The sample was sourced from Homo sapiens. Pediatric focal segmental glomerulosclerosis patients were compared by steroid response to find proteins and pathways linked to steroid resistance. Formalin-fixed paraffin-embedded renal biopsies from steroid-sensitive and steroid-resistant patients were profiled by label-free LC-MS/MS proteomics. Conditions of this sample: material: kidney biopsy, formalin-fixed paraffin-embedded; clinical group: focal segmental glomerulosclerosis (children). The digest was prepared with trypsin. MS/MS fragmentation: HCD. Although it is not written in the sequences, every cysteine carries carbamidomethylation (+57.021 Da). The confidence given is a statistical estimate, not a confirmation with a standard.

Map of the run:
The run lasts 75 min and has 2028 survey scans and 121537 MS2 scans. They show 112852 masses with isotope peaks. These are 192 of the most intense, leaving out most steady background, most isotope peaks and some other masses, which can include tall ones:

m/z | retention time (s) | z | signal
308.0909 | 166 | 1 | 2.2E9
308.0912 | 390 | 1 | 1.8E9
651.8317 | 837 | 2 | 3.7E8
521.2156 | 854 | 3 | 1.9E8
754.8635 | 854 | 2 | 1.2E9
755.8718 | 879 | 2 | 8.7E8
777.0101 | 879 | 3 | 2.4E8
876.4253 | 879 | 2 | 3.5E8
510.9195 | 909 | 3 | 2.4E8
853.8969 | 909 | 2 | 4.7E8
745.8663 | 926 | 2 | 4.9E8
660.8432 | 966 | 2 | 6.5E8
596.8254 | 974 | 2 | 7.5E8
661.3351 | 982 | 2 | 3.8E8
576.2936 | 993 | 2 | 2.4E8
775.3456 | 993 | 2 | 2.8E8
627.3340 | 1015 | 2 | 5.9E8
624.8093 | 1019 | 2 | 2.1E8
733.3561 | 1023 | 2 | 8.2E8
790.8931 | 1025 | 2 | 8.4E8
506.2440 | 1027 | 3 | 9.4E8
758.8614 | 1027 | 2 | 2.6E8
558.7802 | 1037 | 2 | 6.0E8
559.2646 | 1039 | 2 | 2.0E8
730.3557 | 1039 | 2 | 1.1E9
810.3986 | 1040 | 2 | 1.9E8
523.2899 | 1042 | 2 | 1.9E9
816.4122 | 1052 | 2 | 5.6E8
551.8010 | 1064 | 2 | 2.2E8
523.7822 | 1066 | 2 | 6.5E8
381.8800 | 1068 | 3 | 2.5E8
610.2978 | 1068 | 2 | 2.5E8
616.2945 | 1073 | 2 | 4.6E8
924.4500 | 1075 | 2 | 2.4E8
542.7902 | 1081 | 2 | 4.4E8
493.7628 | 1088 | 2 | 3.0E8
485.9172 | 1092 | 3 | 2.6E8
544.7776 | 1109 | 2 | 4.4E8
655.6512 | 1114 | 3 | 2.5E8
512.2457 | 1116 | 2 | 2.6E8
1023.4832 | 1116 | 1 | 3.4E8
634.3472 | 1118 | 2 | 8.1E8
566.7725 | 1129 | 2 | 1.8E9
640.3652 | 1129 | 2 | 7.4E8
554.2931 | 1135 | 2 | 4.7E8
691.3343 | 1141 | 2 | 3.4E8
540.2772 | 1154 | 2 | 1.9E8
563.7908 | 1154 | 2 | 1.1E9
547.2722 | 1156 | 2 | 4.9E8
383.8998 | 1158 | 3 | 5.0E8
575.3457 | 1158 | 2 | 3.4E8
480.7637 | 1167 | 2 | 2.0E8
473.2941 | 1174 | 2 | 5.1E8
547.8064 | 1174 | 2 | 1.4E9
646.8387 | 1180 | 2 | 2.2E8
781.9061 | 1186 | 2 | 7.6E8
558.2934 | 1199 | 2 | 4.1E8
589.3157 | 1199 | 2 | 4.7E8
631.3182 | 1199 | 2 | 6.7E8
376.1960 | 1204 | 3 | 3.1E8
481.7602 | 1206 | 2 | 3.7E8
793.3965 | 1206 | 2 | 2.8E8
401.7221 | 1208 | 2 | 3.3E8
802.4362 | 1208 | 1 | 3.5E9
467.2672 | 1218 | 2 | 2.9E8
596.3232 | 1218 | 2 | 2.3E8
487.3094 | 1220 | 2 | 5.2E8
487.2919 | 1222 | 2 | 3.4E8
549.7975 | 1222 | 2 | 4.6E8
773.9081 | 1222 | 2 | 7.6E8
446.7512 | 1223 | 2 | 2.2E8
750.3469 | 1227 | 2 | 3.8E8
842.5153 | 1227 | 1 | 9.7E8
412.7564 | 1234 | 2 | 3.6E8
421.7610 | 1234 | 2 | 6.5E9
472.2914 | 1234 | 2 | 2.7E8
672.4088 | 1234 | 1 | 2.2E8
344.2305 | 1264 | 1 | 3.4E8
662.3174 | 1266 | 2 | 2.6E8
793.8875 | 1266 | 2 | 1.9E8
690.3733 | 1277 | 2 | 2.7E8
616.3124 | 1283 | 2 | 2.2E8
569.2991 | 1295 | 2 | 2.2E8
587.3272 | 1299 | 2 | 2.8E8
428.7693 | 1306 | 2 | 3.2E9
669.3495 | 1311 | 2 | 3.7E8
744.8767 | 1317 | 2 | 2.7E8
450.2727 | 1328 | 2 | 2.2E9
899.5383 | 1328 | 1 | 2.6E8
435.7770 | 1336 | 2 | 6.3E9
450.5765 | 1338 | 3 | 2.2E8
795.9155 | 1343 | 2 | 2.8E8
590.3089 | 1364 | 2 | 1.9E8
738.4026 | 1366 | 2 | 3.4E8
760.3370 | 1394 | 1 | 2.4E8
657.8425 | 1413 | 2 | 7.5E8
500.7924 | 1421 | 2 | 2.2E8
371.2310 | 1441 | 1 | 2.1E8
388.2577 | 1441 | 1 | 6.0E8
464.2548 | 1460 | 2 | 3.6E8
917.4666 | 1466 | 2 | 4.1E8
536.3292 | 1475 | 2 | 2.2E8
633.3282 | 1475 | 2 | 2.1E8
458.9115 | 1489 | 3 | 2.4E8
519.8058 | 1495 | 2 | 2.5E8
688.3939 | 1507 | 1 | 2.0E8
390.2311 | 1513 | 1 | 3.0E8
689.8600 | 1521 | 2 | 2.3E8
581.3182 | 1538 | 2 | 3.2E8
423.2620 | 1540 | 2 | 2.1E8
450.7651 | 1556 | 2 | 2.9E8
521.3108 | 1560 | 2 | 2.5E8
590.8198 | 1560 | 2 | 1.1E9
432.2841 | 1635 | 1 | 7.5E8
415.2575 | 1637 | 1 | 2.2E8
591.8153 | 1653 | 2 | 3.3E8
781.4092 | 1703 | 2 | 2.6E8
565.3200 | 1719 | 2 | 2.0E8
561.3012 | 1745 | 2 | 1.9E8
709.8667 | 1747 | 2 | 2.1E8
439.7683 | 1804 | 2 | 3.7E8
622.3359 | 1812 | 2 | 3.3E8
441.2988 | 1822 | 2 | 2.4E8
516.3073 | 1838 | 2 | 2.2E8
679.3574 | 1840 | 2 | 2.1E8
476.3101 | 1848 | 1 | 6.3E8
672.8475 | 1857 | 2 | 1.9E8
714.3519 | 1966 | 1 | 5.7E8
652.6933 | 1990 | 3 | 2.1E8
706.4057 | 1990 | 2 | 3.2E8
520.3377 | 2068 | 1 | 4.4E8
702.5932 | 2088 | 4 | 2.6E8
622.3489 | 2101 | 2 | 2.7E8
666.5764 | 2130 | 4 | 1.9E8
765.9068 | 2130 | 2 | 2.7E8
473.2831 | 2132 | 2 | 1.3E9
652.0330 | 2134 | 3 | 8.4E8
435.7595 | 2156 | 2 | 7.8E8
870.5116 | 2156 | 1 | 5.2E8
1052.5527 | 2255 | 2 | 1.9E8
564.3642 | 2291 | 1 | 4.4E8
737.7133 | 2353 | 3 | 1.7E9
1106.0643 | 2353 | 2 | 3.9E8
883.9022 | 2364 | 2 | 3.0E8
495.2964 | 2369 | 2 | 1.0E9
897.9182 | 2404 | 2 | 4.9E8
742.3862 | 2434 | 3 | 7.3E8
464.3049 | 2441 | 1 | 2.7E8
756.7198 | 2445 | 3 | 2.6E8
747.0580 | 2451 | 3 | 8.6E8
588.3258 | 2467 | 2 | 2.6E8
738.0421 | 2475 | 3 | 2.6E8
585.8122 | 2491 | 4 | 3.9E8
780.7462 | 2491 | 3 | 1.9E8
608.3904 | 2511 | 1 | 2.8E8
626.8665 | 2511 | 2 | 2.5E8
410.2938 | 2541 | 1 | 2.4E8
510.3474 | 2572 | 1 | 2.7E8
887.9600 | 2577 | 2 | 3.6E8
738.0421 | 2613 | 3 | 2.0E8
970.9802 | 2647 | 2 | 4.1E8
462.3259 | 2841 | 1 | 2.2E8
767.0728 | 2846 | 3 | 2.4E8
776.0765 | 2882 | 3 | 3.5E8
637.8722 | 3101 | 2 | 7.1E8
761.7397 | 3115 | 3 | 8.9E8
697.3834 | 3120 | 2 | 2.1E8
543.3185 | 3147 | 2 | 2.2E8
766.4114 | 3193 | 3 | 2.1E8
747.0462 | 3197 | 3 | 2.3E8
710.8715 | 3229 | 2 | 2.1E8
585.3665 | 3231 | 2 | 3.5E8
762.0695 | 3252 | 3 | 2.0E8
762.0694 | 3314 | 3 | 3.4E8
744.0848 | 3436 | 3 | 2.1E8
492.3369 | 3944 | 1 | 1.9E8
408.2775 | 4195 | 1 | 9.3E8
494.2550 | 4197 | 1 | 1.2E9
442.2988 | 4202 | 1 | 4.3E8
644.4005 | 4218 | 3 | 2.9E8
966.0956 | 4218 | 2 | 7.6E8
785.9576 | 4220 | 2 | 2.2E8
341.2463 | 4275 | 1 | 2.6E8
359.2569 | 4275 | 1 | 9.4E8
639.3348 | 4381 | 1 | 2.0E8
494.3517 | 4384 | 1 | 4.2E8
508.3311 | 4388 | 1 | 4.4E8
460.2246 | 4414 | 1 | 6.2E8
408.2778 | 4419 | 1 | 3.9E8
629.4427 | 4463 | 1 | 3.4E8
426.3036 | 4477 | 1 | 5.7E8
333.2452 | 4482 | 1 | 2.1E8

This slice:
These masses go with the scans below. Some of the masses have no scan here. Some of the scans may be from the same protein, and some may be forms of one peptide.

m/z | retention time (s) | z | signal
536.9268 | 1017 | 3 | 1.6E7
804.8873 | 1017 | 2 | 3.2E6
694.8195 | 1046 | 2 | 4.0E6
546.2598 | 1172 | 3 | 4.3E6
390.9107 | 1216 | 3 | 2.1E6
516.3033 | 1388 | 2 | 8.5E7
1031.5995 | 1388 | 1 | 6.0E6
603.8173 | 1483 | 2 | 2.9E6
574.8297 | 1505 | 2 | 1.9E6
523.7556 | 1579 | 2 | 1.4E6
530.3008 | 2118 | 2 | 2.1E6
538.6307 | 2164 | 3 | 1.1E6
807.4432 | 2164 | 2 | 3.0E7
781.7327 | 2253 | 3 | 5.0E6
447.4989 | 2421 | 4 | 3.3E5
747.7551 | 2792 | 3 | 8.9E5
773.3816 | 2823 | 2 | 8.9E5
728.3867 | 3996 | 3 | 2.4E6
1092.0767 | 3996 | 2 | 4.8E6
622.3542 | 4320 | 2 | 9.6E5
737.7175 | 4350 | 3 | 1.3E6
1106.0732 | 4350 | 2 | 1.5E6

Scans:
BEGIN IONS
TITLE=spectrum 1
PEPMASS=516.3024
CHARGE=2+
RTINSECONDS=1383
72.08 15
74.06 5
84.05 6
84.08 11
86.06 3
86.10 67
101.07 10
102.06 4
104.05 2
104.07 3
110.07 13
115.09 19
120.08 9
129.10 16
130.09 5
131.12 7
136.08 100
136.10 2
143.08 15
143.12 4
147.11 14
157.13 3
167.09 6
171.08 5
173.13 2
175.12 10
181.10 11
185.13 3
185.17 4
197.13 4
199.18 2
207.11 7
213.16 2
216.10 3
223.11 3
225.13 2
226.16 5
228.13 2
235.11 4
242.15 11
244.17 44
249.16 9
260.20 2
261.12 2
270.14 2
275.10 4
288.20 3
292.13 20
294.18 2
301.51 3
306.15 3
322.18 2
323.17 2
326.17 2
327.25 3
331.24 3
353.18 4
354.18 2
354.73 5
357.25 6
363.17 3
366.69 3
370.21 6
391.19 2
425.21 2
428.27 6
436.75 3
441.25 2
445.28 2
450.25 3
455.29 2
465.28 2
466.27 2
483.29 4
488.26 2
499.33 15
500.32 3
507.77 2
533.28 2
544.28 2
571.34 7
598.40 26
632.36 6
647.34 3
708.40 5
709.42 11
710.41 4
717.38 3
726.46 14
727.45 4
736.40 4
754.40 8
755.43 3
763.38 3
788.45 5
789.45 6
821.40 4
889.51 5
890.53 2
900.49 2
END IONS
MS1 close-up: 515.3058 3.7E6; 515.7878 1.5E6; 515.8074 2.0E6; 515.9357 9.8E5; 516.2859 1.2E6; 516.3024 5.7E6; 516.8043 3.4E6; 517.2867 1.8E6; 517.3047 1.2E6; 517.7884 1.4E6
Labelled peaks: 147.11 = y1, 244.17 = y2, 357.25 = y3, 499.33 = y5, 598.40 = y6, 726.46 = y7, 143.08 = b2, 306.15 = b3, 533.28 = b5, 129.10 = y1-H2O, 130.09 = y1-NH3, 226.16 = y2-H2O, 709.42 = y7-NH3, 436.75 = y8-NH3(2+), 115.09 = a2, 157.13 = AL-CO internal, 185.13 = AL internal, 228.13 = QV internal, 242.15 = VAA internal, 292.13 = YQ internal, 363.17 = AYQ internal, 370.21 = QVAA internal, 72.08 = imm. V, 84.05 = imm. Q-NH3, 84.08 = imm. K-NH3, 86.10 = imm. L/I, 101.07 = imm. Q, 136.08 = imm. Y
Call: AAYQVAALPK
Confidence: confident, 99%
Protein: 2-iminobutanoate/2-iminopropanoate deaminase (RIDA, P52758)

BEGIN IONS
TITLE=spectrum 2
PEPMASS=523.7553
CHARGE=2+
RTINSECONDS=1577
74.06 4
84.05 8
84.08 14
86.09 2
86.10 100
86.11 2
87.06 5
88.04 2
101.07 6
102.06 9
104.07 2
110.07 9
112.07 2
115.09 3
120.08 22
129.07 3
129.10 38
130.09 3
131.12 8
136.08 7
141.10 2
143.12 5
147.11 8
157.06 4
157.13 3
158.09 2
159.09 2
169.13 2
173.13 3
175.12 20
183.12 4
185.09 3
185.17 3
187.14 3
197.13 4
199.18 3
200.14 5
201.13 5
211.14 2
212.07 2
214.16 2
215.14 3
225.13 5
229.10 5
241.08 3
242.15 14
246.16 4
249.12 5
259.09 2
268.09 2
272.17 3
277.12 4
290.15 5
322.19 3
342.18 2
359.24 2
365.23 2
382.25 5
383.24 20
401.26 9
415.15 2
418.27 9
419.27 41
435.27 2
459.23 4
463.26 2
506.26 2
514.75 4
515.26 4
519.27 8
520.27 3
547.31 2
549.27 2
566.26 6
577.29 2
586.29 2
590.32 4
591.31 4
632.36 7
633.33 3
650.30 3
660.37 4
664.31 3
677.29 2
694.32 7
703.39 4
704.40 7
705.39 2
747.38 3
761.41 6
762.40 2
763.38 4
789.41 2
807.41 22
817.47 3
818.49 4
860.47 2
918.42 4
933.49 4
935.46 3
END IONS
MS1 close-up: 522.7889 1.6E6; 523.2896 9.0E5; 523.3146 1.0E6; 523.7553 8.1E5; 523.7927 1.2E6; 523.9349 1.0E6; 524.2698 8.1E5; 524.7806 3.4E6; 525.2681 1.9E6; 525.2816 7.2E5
Labelled peaks: 175.12 = y1, 246.16 = y2, 359.24 = y3, 519.27 = y4, 632.36 = y5, 157.06 = b1, 415.15 = b3, 158.09 = y1-NH3, 268.09 = b2-H2O, 129.07 = a1, 514.75 = parent-H2O(2+), 84.05 = imm. E-H2O, 86.10 = imm. L/I, 101.07 = imm. Q, 102.06 = imm. E, 515.26 = parent-H2O(2+) iso1
Call: (+27.99)-QEELCLAR
Confidence: likely, 75%
Other candidates: another sequence or form [unlikely, 25%]
Protein: Retinol-binding protein 4 (RBP4, P02753), if the peptide is right

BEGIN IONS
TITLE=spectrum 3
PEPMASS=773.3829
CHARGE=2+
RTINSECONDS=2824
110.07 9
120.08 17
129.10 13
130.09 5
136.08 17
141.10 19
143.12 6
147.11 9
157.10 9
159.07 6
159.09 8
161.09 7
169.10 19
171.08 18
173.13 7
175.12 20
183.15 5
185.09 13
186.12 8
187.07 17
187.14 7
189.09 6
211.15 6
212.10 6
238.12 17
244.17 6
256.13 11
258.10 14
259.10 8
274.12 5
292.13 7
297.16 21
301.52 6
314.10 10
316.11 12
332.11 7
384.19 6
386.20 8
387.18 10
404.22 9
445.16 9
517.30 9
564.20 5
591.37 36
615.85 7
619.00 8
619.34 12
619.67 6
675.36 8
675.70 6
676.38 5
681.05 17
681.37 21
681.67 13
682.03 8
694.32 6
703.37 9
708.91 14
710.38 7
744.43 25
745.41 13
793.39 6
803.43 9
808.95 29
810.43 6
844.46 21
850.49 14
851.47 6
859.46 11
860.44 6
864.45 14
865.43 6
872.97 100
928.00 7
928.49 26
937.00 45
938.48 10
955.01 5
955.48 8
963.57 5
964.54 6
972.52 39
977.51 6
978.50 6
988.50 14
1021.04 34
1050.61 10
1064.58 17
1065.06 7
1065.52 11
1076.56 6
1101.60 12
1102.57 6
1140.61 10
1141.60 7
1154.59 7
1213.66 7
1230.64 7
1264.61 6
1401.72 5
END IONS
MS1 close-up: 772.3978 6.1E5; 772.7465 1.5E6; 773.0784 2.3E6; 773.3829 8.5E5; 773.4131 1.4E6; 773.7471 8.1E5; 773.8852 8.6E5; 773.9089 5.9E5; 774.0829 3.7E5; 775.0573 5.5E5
Labelled peaks: 147.11 = y1, 404.22 = y3, 517.30 = y4, 703.37 = y5, 859.46 = y6, 988.50 = y7, 1101.60 = y8, 1230.64 = y9, 187.07 = b2, 316.11 = b3, 445.16 = b4, 129.10 = y1-H2O, 130.09 = y1-NH3, 386.20 = y3-H2O, 387.18 = y3-NH3, 159.07 = a2, 159.09 = imm. W
Call: DAEELEK(+27.99)WIQEK
Confidence: possible, 40%
Other candidates: another sequence or form [possible, 60%]
Protein: Spectrin alpha chain, non-erythrocytic 1 (SPTAN1, Q13813), if the peptide is right

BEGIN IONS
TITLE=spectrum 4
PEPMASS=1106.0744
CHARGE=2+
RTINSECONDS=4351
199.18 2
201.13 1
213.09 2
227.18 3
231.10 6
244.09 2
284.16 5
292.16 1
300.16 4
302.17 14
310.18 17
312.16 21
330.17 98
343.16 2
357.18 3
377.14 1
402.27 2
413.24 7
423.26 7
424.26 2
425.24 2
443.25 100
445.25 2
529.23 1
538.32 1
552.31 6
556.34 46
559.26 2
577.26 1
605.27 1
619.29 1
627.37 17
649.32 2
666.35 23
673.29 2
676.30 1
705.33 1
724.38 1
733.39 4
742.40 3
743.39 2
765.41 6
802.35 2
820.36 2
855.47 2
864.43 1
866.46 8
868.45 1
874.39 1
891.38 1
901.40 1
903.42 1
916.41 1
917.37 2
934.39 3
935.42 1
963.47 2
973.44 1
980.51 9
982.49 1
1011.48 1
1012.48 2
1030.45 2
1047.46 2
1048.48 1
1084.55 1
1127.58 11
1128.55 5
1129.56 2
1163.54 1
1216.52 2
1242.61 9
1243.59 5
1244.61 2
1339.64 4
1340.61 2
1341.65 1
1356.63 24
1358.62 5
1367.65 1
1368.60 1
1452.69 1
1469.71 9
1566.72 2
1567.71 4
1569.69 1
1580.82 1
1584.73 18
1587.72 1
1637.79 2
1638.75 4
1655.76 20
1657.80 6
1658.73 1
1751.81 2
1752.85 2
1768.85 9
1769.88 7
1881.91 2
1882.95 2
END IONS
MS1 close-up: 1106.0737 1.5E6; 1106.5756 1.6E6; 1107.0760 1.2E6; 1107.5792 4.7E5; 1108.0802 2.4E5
Labelled peaks: 310.18 = y2, 423.26 = y3, 552.31 = y4, 666.35 = y5, 765.41 = y6, 866.46 = y7, 980.51 = y8, 1127.58 = y9, 1242.61 = y10, 1356.63 = y11, 1469.71 = y12, 1584.73 = y13, 231.10 = b2, 330.17 = b3, 443.25 = b4, 556.34 = b5, 627.37 = b6, 742.40 = b7, 1084.55 = b10, 292.16 = y2-H2O, 649.32 = y5-NH3, 963.47 = y8-NH3, 1339.64 = y11-NH3, 1452.69 = y12-NH3, 1567.71 = y13-NH3, 1637.79 = y14-H2O, 1638.75 = y14-NH3, 982.49 = y17-NH3(2+), 213.09 = b2-H2O, 312.16 = b3-H2O, 425.24 = b4-H2O, 538.32 = b5-H2O, 724.38 = b7-H2O, 302.17 = a3, 199.18 = LL-CO internal, 201.13 = TV internal, 227.18 = LL internal, 244.09 = NE internal, 300.16 = LAD internal, 343.16 = DIN internal, 357.18 = NEI internal, 377.14 = NDF internal, 413.24 = LLAD internal
Call: (+27.99)-TTVLLADINDFNTVNEIYK
Confidence: probable, 90%
Protein: 2-iminobutanoate/2-iminopropanoate deaminase (RIDA, P52758)

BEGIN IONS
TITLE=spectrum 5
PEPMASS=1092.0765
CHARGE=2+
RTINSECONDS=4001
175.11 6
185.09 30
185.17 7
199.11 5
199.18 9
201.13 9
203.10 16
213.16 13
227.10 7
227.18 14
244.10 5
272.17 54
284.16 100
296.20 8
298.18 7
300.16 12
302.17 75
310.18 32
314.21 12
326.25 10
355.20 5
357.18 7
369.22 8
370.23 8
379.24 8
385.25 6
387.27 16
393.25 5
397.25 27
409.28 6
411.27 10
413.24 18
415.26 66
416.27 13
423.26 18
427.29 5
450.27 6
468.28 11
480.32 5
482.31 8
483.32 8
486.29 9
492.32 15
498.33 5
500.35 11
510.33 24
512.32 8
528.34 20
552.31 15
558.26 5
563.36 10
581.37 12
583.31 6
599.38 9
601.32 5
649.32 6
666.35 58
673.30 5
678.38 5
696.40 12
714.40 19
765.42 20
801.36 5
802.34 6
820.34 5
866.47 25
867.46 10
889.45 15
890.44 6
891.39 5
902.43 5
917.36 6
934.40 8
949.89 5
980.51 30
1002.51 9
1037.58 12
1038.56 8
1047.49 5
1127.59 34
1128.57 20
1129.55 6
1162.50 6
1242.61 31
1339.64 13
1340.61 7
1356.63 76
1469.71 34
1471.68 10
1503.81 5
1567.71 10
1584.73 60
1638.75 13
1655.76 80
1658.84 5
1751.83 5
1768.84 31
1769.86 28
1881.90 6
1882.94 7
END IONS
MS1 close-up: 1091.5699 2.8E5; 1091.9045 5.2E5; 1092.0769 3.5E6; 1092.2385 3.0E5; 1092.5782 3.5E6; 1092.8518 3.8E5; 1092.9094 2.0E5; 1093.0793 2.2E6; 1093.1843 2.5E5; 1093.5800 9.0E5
Compared with scan 4, the neutral mass is about 28.00 Da lighter. Shared peaks include scan 4's y6, y7, y8, y9, y10, y11, y12 and y13. Moved by the same mass: scan 4's b2 to 203.10, b3 to 302.17, b4 to 415.26, b5 to 528.34, b6 to 599.38.
Labelled peaks: 310.18 = y2, 423.26 = y3, 552.31 = y4, 666.35 = y5, 765.42 = y6, 866.47 = y7, 980.51 = y8, 1127.59 = y9, 1242.61 = y10, 1356.63 = y11, 1469.71 = y12, 1584.73 = y13, 203.10 = b2, 302.17 = b3, 415.26 = b4, 528.34 = b5, 599.38 = b6, 714.40 = b7, 649.32 = y5-NH3, 1339.64 = y11-NH3, 1567.71 = y13-NH3, 1638.75 = y14-NH3, 1751.83 = y15-NH3, 185.09 = b2-H2O, 284.16 = b3-H2O, 397.25 = b4-H2O, 510.33 = b5-H2O, 581.37 = b6-H2O, 696.40 = b7-H2O, 1038.56 = b10-H2O, 500.35 = a5, 185.17 = VL-CO internal, 199.18 = LL-CO internal, 201.13 = TV internal, 213.16 = VL internal, 227.18 = LL internal, 244.10 = NE internal, 296.20 = TVL-H2O internal, 300.16 = LAD internal, 314.21 = TVL internal, 326.25 = VLL internal, 357.18 = NEI internal, 413.24 = LLAD internal, 427.29 = TVLL internal
Call: TTVLLADINDFNTVNEIYK
Confidence: confident, 99%
Protein: 2-iminobutanoate/2-iminopropanoate deaminase (RIDA, P52758)

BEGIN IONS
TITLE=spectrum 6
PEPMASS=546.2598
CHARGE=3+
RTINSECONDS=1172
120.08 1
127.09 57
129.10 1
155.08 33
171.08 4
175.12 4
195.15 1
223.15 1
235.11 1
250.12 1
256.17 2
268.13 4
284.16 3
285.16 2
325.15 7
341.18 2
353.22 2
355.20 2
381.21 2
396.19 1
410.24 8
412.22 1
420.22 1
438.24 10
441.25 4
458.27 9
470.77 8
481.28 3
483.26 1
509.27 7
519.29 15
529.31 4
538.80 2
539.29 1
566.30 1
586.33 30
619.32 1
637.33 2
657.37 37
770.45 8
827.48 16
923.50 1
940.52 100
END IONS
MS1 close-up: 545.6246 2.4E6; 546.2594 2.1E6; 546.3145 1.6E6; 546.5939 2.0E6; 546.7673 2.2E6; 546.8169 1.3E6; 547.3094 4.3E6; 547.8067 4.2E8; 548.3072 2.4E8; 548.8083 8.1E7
Labelled peaks: nothing assigned
Call: no reliable match

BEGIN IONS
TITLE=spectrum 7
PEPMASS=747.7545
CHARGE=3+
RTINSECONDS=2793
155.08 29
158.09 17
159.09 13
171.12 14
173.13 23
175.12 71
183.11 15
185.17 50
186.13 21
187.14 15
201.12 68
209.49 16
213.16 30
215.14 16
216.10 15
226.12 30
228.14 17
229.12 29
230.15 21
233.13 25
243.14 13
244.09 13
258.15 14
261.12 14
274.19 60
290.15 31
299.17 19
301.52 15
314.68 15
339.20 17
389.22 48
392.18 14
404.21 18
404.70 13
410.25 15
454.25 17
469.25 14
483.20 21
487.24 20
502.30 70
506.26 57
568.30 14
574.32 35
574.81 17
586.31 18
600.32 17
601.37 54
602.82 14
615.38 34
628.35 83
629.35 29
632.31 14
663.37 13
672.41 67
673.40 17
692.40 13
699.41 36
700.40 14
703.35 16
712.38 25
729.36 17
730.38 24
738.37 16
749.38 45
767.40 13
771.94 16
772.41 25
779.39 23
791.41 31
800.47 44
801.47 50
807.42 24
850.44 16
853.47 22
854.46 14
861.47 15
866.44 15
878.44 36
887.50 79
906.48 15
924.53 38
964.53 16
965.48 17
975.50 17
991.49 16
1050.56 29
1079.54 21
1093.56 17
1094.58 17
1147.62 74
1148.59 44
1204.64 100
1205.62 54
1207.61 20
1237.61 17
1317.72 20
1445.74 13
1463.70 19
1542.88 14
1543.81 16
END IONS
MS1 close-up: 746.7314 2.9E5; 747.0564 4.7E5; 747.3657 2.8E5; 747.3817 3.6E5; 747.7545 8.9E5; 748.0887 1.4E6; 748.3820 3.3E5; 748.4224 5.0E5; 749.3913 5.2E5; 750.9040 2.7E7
Labelled peaks: 175.12 = y1, 290.15 = y2, 389.22 = y3, 502.30 = y4, 601.37 = y5, 672.41 = y6, 800.47 = y7, 887.50 = y8, 1050.56 = y9, 1147.62 = y10, 574.32 = y10(2+), 1204.64 = y11, 602.82 = y11(2+), 1317.72 = y12, 771.94 = y15(2+), 807.42 = y16(2+), 213.16 = b2, 699.41 = b7, 853.47 = b9, 924.53 = b10, 158.09 = y1-NH3, 243.14 = y4-NH3(2+), 454.25 = b10-NH3(2+), 712.38 = b15-H2O(2+), 861.47 = b18-H2O(2+), 185.17 = a2, 226.12 = APG internal, 299.17 = AK(+27.99)A internal, 339.20 = PGAI internal
Call: VISTAK(+27.99)APGAIGPYSQAVLVDR
Confidence: likely, 80%
Other candidates: (+27.99)-VISTAKAPGAIGPYSQAVLVDR [unlikely, 5%]; another sequence or form [unlikely, 15%]
Same sequence; the site is what is uncertain.
Protein: 2-iminobutanoate/2-iminopropanoate deaminase (RIDA, P52758)

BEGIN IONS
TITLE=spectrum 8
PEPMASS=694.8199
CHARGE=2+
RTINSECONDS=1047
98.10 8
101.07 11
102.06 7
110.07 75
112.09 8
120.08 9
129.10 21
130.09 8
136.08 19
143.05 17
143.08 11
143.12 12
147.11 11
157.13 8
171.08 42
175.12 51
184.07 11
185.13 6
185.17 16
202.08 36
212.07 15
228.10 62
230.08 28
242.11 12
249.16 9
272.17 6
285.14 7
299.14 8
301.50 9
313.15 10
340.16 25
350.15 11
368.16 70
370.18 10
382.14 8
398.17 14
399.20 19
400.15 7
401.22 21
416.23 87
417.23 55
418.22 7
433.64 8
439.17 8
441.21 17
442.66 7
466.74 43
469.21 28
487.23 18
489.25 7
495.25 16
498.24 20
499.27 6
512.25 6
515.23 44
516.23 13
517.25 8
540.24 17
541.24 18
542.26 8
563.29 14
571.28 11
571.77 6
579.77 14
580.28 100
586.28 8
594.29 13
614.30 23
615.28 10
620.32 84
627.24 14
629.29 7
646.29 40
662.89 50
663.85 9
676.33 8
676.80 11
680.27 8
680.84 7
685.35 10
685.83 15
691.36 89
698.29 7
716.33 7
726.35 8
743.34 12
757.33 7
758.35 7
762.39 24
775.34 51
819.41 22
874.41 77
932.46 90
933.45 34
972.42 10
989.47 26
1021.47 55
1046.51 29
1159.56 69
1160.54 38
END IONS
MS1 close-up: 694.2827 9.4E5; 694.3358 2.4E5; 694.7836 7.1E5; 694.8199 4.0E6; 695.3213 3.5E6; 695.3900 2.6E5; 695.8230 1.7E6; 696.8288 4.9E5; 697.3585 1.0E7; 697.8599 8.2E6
Labelled peaks: 175.12 = y1, 417.23 = y4, 646.29 = y7, 775.34 = y8, 874.41 = y9, 1021.47 = y10, 579.77 = y11(2+), 368.16 = b3, 515.23 = b4, 614.30 = b5, 743.34 = b6, 972.42 = b9, 757.33 = y8-H2O, 350.15 = b3-H2O, 102.06 = a1, 340.16 = a3, 230.08 = GGD internal, 110.07 = imm. H, 112.09 = imm. R-NH3, 120.08 = imm. F
Call: (+27.99)-TTHFVEGGDAGNR
Confidence: possible, 60%
Other candidates: TT(+27.99)HFVEGGDAGNR [unlikely, 15%]; T(+27.99)THFVEGGDAGNR [unlikely, 10%]
Same sequence; the site is what is uncertain.
Protein: Large ribosomal subunit protein uL30 (RPL7, P18124)

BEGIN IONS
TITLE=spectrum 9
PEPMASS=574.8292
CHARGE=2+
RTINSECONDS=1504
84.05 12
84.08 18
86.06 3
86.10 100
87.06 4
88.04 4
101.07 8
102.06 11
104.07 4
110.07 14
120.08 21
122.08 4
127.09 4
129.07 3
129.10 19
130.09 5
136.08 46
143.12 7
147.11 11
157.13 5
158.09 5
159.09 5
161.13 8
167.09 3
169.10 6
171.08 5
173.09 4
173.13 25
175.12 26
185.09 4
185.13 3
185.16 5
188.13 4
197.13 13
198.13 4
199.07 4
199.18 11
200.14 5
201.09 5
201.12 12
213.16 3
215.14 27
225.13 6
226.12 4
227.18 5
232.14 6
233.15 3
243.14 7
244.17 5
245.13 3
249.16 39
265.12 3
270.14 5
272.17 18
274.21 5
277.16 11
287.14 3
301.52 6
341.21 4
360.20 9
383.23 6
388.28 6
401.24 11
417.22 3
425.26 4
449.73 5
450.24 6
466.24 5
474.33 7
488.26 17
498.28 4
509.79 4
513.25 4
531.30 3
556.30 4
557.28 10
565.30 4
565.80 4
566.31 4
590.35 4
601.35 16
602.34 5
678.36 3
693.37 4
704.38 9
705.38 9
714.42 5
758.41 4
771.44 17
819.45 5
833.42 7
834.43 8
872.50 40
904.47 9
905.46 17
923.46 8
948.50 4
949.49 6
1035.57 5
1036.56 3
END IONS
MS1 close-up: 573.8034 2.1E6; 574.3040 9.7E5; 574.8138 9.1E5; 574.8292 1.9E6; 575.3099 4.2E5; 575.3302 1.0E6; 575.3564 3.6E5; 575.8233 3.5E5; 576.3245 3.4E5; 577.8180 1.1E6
Labelled peaks: 175.12 = y1, 360.20 = y3, 488.26 = y4, 601.35 = y5, 714.42 = y6, 771.44 = y7, 872.50 = y8, 1035.57 = y9, 277.16 = b2, 158.09 = y1-NH3, 417.22 = b4-H2O, 249.16 = a2, 566.31 = parent-NH3(2+), 84.05 = imm. Q-NH3, 86.10 = imm. L/I, 101.07 = imm. Q, 136.08 = imm. Y
Call: LYTGLIQGQR
Confidence: confident, 99%
Protein: Methylmalonic aciduria type A protein, mitochondrial (MMAA, Q8IVH4)

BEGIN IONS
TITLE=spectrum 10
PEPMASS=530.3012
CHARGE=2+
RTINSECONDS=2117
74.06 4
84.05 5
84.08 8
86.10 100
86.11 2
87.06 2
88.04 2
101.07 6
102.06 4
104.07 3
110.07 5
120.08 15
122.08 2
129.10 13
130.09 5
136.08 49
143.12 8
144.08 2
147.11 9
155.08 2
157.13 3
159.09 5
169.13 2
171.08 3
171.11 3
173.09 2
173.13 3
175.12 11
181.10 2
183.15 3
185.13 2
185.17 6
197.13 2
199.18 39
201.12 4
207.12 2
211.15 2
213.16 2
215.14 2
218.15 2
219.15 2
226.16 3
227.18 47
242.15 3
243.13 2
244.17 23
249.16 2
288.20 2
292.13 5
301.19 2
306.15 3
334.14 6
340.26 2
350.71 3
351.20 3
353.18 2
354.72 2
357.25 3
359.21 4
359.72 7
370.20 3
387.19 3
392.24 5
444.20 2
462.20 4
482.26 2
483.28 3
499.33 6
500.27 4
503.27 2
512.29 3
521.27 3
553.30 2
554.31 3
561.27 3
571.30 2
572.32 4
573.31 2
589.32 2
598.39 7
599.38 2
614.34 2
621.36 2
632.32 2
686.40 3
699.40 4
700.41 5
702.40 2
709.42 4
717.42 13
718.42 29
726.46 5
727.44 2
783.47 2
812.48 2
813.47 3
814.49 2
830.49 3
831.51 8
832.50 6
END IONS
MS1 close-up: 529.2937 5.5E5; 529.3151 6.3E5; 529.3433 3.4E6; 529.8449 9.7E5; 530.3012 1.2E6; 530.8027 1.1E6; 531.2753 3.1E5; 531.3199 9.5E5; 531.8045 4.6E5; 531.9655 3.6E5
Compared with scan 1, this peptide measures about 28.00 Da heavier. Recurring here: that scan's y1, y2, y3, y5, y6 and y7. Shifted by that mass: that scan's b2 to 171.08, b3 to 334.14, b5 to 561.27.
Labelled peaks: 147.11 = y1, 244.17 = y2, 357.25 = y3, 499.33 = y5, 598.39 = y6, 726.46 = y7, 171.08 = b2, 334.14 = b3, 462.20 = b4, 561.27 = b5, 632.32 = b6, 129.10 = y1-H2O, 130.09 = y1-NH3, 226.16 = y2-H2O, 709.42 = y7-NH3, 306.15 = a3, 242.15 = VAA internal, 84.05 = imm. Q-NH3, 84.08 = imm. K-NH3, 86.10 = imm. L/I, 101.07 = imm. Q, 136.08 = imm. Y
Call: (+27.99)-AAYQVAALPK
Confidence: probable, 90%
Protein: 2-iminobutanoate/2-iminopropanoate deaminase (RIDA, P52758)

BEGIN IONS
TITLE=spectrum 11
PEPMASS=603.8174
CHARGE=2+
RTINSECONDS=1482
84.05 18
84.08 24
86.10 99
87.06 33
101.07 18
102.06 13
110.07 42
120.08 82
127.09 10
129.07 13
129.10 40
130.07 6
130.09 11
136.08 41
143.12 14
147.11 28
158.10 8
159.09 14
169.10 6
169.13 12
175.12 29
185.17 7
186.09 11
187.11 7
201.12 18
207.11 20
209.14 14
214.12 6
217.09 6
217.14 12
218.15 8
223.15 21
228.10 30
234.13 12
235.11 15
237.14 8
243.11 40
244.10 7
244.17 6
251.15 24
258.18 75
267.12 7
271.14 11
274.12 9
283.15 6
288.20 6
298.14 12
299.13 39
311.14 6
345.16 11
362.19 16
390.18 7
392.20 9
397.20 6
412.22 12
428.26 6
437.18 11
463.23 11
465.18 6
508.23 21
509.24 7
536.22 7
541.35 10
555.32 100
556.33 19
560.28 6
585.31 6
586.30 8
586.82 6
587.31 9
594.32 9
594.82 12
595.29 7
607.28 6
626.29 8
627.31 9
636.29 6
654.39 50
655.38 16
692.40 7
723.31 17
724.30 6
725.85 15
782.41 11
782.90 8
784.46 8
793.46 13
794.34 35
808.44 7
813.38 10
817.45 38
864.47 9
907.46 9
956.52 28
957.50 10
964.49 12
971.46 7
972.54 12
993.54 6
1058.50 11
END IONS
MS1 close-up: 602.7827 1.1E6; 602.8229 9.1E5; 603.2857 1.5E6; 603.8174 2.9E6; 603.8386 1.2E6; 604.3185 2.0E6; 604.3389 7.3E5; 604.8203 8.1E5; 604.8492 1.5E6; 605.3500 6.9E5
Labelled peaks: 147.11 = y1, 244.17 = y2, 555.32 = y5, 654.39 = y6, 817.45 = y7, 129.07 = b2, 243.11 = b3, 390.18 = b4, 129.10 = y1-H2O, 130.09 = y1-NH3, 536.22 = b5-NH3, 101.07 = a2, 362.19 = a4, 84.08 = imm. K-NH3, 87.06 = imm. N, 120.08 = imm. F, 136.08 = imm. Y
Call: AGNFYVPAE(+14.02)PK
Confidence: possible, 60%
Other candidates: another sequence or form [possible, 40%]
Protein: Large ribosomal subunit protein uL30 (RPL7, P18124), if the peptide is right

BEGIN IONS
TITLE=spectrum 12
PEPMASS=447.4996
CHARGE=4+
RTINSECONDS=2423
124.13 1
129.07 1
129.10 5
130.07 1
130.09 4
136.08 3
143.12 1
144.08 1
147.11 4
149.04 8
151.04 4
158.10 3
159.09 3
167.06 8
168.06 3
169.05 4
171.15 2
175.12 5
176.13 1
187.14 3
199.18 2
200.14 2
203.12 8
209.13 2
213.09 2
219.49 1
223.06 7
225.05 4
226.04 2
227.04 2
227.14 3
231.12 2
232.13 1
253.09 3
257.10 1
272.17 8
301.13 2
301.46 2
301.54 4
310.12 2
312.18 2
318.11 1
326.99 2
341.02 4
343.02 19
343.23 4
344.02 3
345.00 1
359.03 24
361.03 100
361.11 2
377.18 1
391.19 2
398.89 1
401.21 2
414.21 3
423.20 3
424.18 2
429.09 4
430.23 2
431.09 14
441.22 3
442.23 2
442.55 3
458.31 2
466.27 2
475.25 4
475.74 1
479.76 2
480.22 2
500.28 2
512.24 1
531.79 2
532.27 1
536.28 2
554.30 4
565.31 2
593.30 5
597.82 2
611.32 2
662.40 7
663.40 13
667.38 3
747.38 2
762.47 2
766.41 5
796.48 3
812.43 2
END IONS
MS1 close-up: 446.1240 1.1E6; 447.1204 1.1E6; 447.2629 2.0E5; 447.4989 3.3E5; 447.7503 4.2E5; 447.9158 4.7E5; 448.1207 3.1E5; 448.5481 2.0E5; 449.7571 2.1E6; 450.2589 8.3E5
Labelled peaks: 175.12 = y1, 272.17 = y2, 401.21 = y3, 500.28 = y4, 253.09 = b2, 310.12 = b3, 423.20 = b4, 536.28 = b5, 812.43 = b7, 475.25 = b8(2+), 531.79 = b9(2+), 611.32 = y5-NH3, 479.76 = y8-NH3(2+), 136.08 = imm. Y
Call: DHGLLIYHIPQVEPR
Confidence: probable, 90%
Protein: Small ribosomal subunit protein mS40 (MRPS18B, Q9Y676)

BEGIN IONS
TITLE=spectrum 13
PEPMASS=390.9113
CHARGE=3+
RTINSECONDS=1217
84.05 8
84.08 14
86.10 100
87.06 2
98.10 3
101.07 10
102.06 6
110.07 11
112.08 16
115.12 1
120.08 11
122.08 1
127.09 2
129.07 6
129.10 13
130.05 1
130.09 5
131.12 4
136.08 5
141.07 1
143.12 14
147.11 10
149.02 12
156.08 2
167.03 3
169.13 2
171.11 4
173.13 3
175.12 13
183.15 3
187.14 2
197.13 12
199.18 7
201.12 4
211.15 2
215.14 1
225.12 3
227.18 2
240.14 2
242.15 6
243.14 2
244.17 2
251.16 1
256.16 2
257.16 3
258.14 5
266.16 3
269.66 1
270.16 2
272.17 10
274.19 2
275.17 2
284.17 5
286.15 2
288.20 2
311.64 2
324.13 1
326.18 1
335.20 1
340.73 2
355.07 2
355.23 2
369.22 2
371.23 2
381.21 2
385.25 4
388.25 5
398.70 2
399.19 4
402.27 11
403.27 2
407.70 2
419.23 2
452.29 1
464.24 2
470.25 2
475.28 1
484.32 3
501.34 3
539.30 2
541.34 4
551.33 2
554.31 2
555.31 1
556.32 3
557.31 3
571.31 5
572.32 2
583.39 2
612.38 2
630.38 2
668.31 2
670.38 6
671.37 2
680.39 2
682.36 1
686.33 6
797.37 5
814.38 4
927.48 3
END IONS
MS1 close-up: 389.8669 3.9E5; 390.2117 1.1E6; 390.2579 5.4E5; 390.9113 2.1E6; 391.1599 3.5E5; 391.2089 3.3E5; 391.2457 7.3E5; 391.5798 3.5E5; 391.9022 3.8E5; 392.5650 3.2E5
Labelled peaks: 147.11 = y1, 275.17 = y2, 388.25 = y3, 501.34 = y4, 258.14 = b2, 371.23 = b3, 571.31 = b5, 286.15 = b5(2+), 670.38 = b6, 129.10 = y1-H2O, 130.09 = y1-NH3, 257.16 = y2-H2O, 484.32 = y4-NH3, 583.39 = y5-NH3, 240.14 = b2-H2O, 355.23 = LLQ internal, 84.05 = imm. E-H2O, 84.08 = imm. K-NH3, 86.10 = imm. L/I, 101.07 = imm. Q, 102.06 = imm. E
Call: KELAQ(+0.98)VLLQK
Confidence: likely, 80%
Other candidates: another sequence or form [unlikely, 20%]
Protein: Methylmalonic aciduria type A protein, mitochondrial (MMAA, Q8IVH4), if the peptide is right

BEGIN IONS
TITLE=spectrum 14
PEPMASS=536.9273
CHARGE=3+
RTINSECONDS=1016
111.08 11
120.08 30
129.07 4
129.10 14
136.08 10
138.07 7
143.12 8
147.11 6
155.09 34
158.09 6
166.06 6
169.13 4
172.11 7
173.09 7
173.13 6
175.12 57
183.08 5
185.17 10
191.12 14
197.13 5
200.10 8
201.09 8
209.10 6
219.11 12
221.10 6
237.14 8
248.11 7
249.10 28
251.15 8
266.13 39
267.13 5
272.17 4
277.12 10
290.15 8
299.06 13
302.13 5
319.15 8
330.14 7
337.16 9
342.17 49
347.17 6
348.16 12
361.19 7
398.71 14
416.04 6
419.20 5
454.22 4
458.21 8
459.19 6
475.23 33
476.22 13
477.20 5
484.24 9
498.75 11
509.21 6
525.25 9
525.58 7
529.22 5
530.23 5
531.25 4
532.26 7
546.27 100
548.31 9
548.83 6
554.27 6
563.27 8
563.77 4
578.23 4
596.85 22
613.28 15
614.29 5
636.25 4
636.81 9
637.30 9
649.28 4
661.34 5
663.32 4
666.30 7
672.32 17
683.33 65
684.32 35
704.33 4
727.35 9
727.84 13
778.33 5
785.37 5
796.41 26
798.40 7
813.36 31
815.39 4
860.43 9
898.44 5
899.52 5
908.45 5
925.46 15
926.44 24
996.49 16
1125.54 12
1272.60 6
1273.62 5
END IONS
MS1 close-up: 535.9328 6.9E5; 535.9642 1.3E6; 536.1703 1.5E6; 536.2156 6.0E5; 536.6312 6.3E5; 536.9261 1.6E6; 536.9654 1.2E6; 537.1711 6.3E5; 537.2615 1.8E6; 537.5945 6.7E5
Labelled peaks: 175.12 = y1, 290.15 = y2, 361.19 = y3, 475.23 = y4, 546.27 = y5, 683.33 = y6, 342.17 = y6(2+), 796.41 = y7, 398.71 = y7(2+), 925.46 = y8, 996.49 = y9, 498.75 = y9(2+), 1125.54 = y10, 563.27 = y10(2+), 1272.60 = y11, 636.81 = y11(2+), 672.32 = y12(2+), 266.13 = b2, 337.16 = b3, 484.24 = b4, 613.28 = b5, 684.32 = b6, 813.36 = b7, 926.44 = b8, 532.26 = b9(2+), 158.09 = y1-NH3, 458.21 = y4-NH3, 454.22 = y8-H2O(2+), 554.27 = y10-H2O(2+), 663.32 = y12-H2O(2+), 727.35 = y13-H2O(2+), 727.84 = y13-NH3(2+), 248.11 = b2-H2O, 249.10 = b2-NH3, 319.15 = b3-H2O, 666.30 = b6-H2O, 531.25 = parent-NH3(3+), 172.11 = QA-CO internal, 173.09 = EA-CO internal, 183.08 = EA-H2O internal, 191.12 = AF-CO internal, 200.10 = QA internal, 201.09 = EA internal, 219.11 = AF internal, 251.15 = LH internal, 277.12 = FE internal, 347.17 = QAF internal, 348.16 = AFE internal, 419.20 = AFEA internal, 477.20 = FEAE internal, 120.08 = imm. F
Call: HQAFEAELHANADR
Confidence: confident, 99%
Protein: Spectrin alpha chain, non-erythrocytic 1 (SPTAN1, Q13813)

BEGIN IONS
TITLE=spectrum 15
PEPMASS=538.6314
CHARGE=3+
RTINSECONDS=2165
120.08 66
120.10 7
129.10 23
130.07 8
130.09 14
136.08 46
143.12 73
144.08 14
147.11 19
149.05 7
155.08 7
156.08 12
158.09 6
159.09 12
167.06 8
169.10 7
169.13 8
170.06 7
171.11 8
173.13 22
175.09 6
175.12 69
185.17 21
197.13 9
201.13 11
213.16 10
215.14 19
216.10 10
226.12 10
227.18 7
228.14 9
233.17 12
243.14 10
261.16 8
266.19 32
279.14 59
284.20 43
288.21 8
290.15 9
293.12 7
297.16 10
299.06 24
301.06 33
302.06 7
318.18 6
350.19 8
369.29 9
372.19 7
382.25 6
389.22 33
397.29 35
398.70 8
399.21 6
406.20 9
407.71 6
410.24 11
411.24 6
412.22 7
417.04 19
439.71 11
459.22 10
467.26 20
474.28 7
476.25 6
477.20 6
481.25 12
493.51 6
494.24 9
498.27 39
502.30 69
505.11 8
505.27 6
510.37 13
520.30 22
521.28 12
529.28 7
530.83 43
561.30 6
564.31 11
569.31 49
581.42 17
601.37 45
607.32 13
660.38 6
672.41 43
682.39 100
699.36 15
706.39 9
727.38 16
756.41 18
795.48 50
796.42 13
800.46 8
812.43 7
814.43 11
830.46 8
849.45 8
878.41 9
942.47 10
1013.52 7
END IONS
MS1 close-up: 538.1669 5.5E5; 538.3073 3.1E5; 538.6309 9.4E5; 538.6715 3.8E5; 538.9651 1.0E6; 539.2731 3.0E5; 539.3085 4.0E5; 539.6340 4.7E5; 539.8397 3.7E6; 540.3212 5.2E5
Labelled peaks: 175.12 = y1, 290.15 = y2, 389.22 = y3, 502.30 = y4, 601.37 = y5, 672.41 = y6, 800.46 = y7, 169.10 = b2, 226.12 = b3, 297.16 = b4, 410.24 = b5, 467.26 = b6, 564.31 = b7, 727.38 = b8, 942.47 = b10, 1013.52 = b11, 158.09 = y1-NH3, 372.19 = y3-NH3, 243.14 = y4-NH3(2+), 382.25 = a5, 284.20 = AVL internal, 136.08 = imm. Y
Call: APGAIGPYSQAVLVDR
Confidence: confident, 99%
Protein: 2-iminobutanoate/2-iminopropanoate deaminase (RIDA, P52758)

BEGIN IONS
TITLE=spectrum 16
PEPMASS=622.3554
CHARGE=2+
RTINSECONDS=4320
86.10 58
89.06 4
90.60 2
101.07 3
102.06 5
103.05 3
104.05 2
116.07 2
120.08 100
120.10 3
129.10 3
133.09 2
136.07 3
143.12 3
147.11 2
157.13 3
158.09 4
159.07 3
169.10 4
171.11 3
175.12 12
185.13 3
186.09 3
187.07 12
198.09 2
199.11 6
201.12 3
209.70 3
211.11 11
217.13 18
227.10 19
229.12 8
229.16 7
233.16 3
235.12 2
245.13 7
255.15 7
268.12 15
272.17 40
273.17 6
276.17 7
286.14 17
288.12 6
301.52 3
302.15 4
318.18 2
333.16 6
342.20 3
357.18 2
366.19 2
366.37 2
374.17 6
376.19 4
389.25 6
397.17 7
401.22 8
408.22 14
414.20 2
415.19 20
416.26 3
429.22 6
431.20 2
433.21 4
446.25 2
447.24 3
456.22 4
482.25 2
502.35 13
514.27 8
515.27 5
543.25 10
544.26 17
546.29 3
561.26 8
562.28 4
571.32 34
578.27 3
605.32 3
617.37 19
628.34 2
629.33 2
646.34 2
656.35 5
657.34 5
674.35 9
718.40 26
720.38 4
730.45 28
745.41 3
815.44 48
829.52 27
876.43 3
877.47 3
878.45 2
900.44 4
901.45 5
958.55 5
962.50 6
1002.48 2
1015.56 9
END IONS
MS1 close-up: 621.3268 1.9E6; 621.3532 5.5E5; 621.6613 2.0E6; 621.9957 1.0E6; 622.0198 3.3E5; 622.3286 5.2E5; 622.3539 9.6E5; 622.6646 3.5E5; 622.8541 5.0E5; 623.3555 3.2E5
Labelled peaks: 175.12 = y1, 276.17 = y2, 389.25 = y3, 617.37 = y5, 730.45 = y6, 829.52 = y7, 958.55 = y8, 1015.56 = y9, 229.12 = b2, 286.14 = b3, 415.19 = b4, 158.09 = y1-NH3, 211.11 = b2-H2O, 268.12 = b3-H2O, 397.17 = b4-H2O, 201.12 = a2, 342.20 = EVL internal, 86.10 = imm. L/I, 102.06 = imm. E
Call: (+27.99)-VTGEVLDILTR
Confidence: probable, 85%
Other candidates: another sequence or form [unlikely, 15%]
Protein: Flotillin-1 (FLOT1, O75955)

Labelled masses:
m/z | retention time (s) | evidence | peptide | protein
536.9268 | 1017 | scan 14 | HQAFEAELHANADR | SPTAN1
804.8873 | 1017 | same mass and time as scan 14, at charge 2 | HQAFEAELHANADR | SPTAN1
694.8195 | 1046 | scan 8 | (+27.99)-TTHFVEGGDAGNR (site uncertain) | RPL7
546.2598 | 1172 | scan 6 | unknown | -
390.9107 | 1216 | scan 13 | KELAQ(+0.98)VLLQK (uncertain) | MMAA, if the peptide is right
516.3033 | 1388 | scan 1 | AAYQVAALPK | RIDA
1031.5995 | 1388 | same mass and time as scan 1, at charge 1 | AAYQVAALPK | RIDA
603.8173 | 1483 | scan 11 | AGNFYVPAE(+14.02)PK (uncertain) | RPL7, if the peptide is right
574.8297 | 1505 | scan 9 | LYTGLIQGQR | MMAA
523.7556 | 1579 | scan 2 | (+27.99)-QEELCLAR (uncertain) | RBP4, if the peptide is right
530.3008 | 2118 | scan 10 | (+27.99)-AAYQVAALPK | RIDA
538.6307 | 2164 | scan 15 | APGAIGPYSQAVLVDR | RIDA
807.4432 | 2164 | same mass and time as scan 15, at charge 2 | APGAIGPYSQAVLVDR | RIDA
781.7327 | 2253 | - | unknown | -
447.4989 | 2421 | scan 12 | DHGLLIYHIPQVEPR | MRPS18B
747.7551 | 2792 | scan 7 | VISTAK(+27.99)APGAIGPYSQAVLVDR (site uncertain) | RIDA
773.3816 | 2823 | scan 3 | DAEELEK(+27.99)WIQEK (only a guess) | SPTAN1, if the peptide is right
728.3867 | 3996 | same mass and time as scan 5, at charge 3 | TTVLLADINDFNTVNEIYK | RIDA
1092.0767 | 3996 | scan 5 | TTVLLADINDFNTVNEIYK | RIDA
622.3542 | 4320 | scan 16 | (+27.99)-VTGEVLDILTR | FLOT1
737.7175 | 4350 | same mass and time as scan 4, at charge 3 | (+27.99)-TTVLLADINDFNTVNEIYK | RIDA
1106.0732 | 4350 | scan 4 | (+27.99)-TTVLLADINDFNTVNEIYK | RIDA

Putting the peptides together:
- Scans 1, 4, 5, 7, 10 and 15: 4 peptides of 2-iminobutanoate/2-iminopropanoate deaminase (RIDA, P52758). These scans cover residues 8-29, 79-97 and 108-117 of its 137 residues.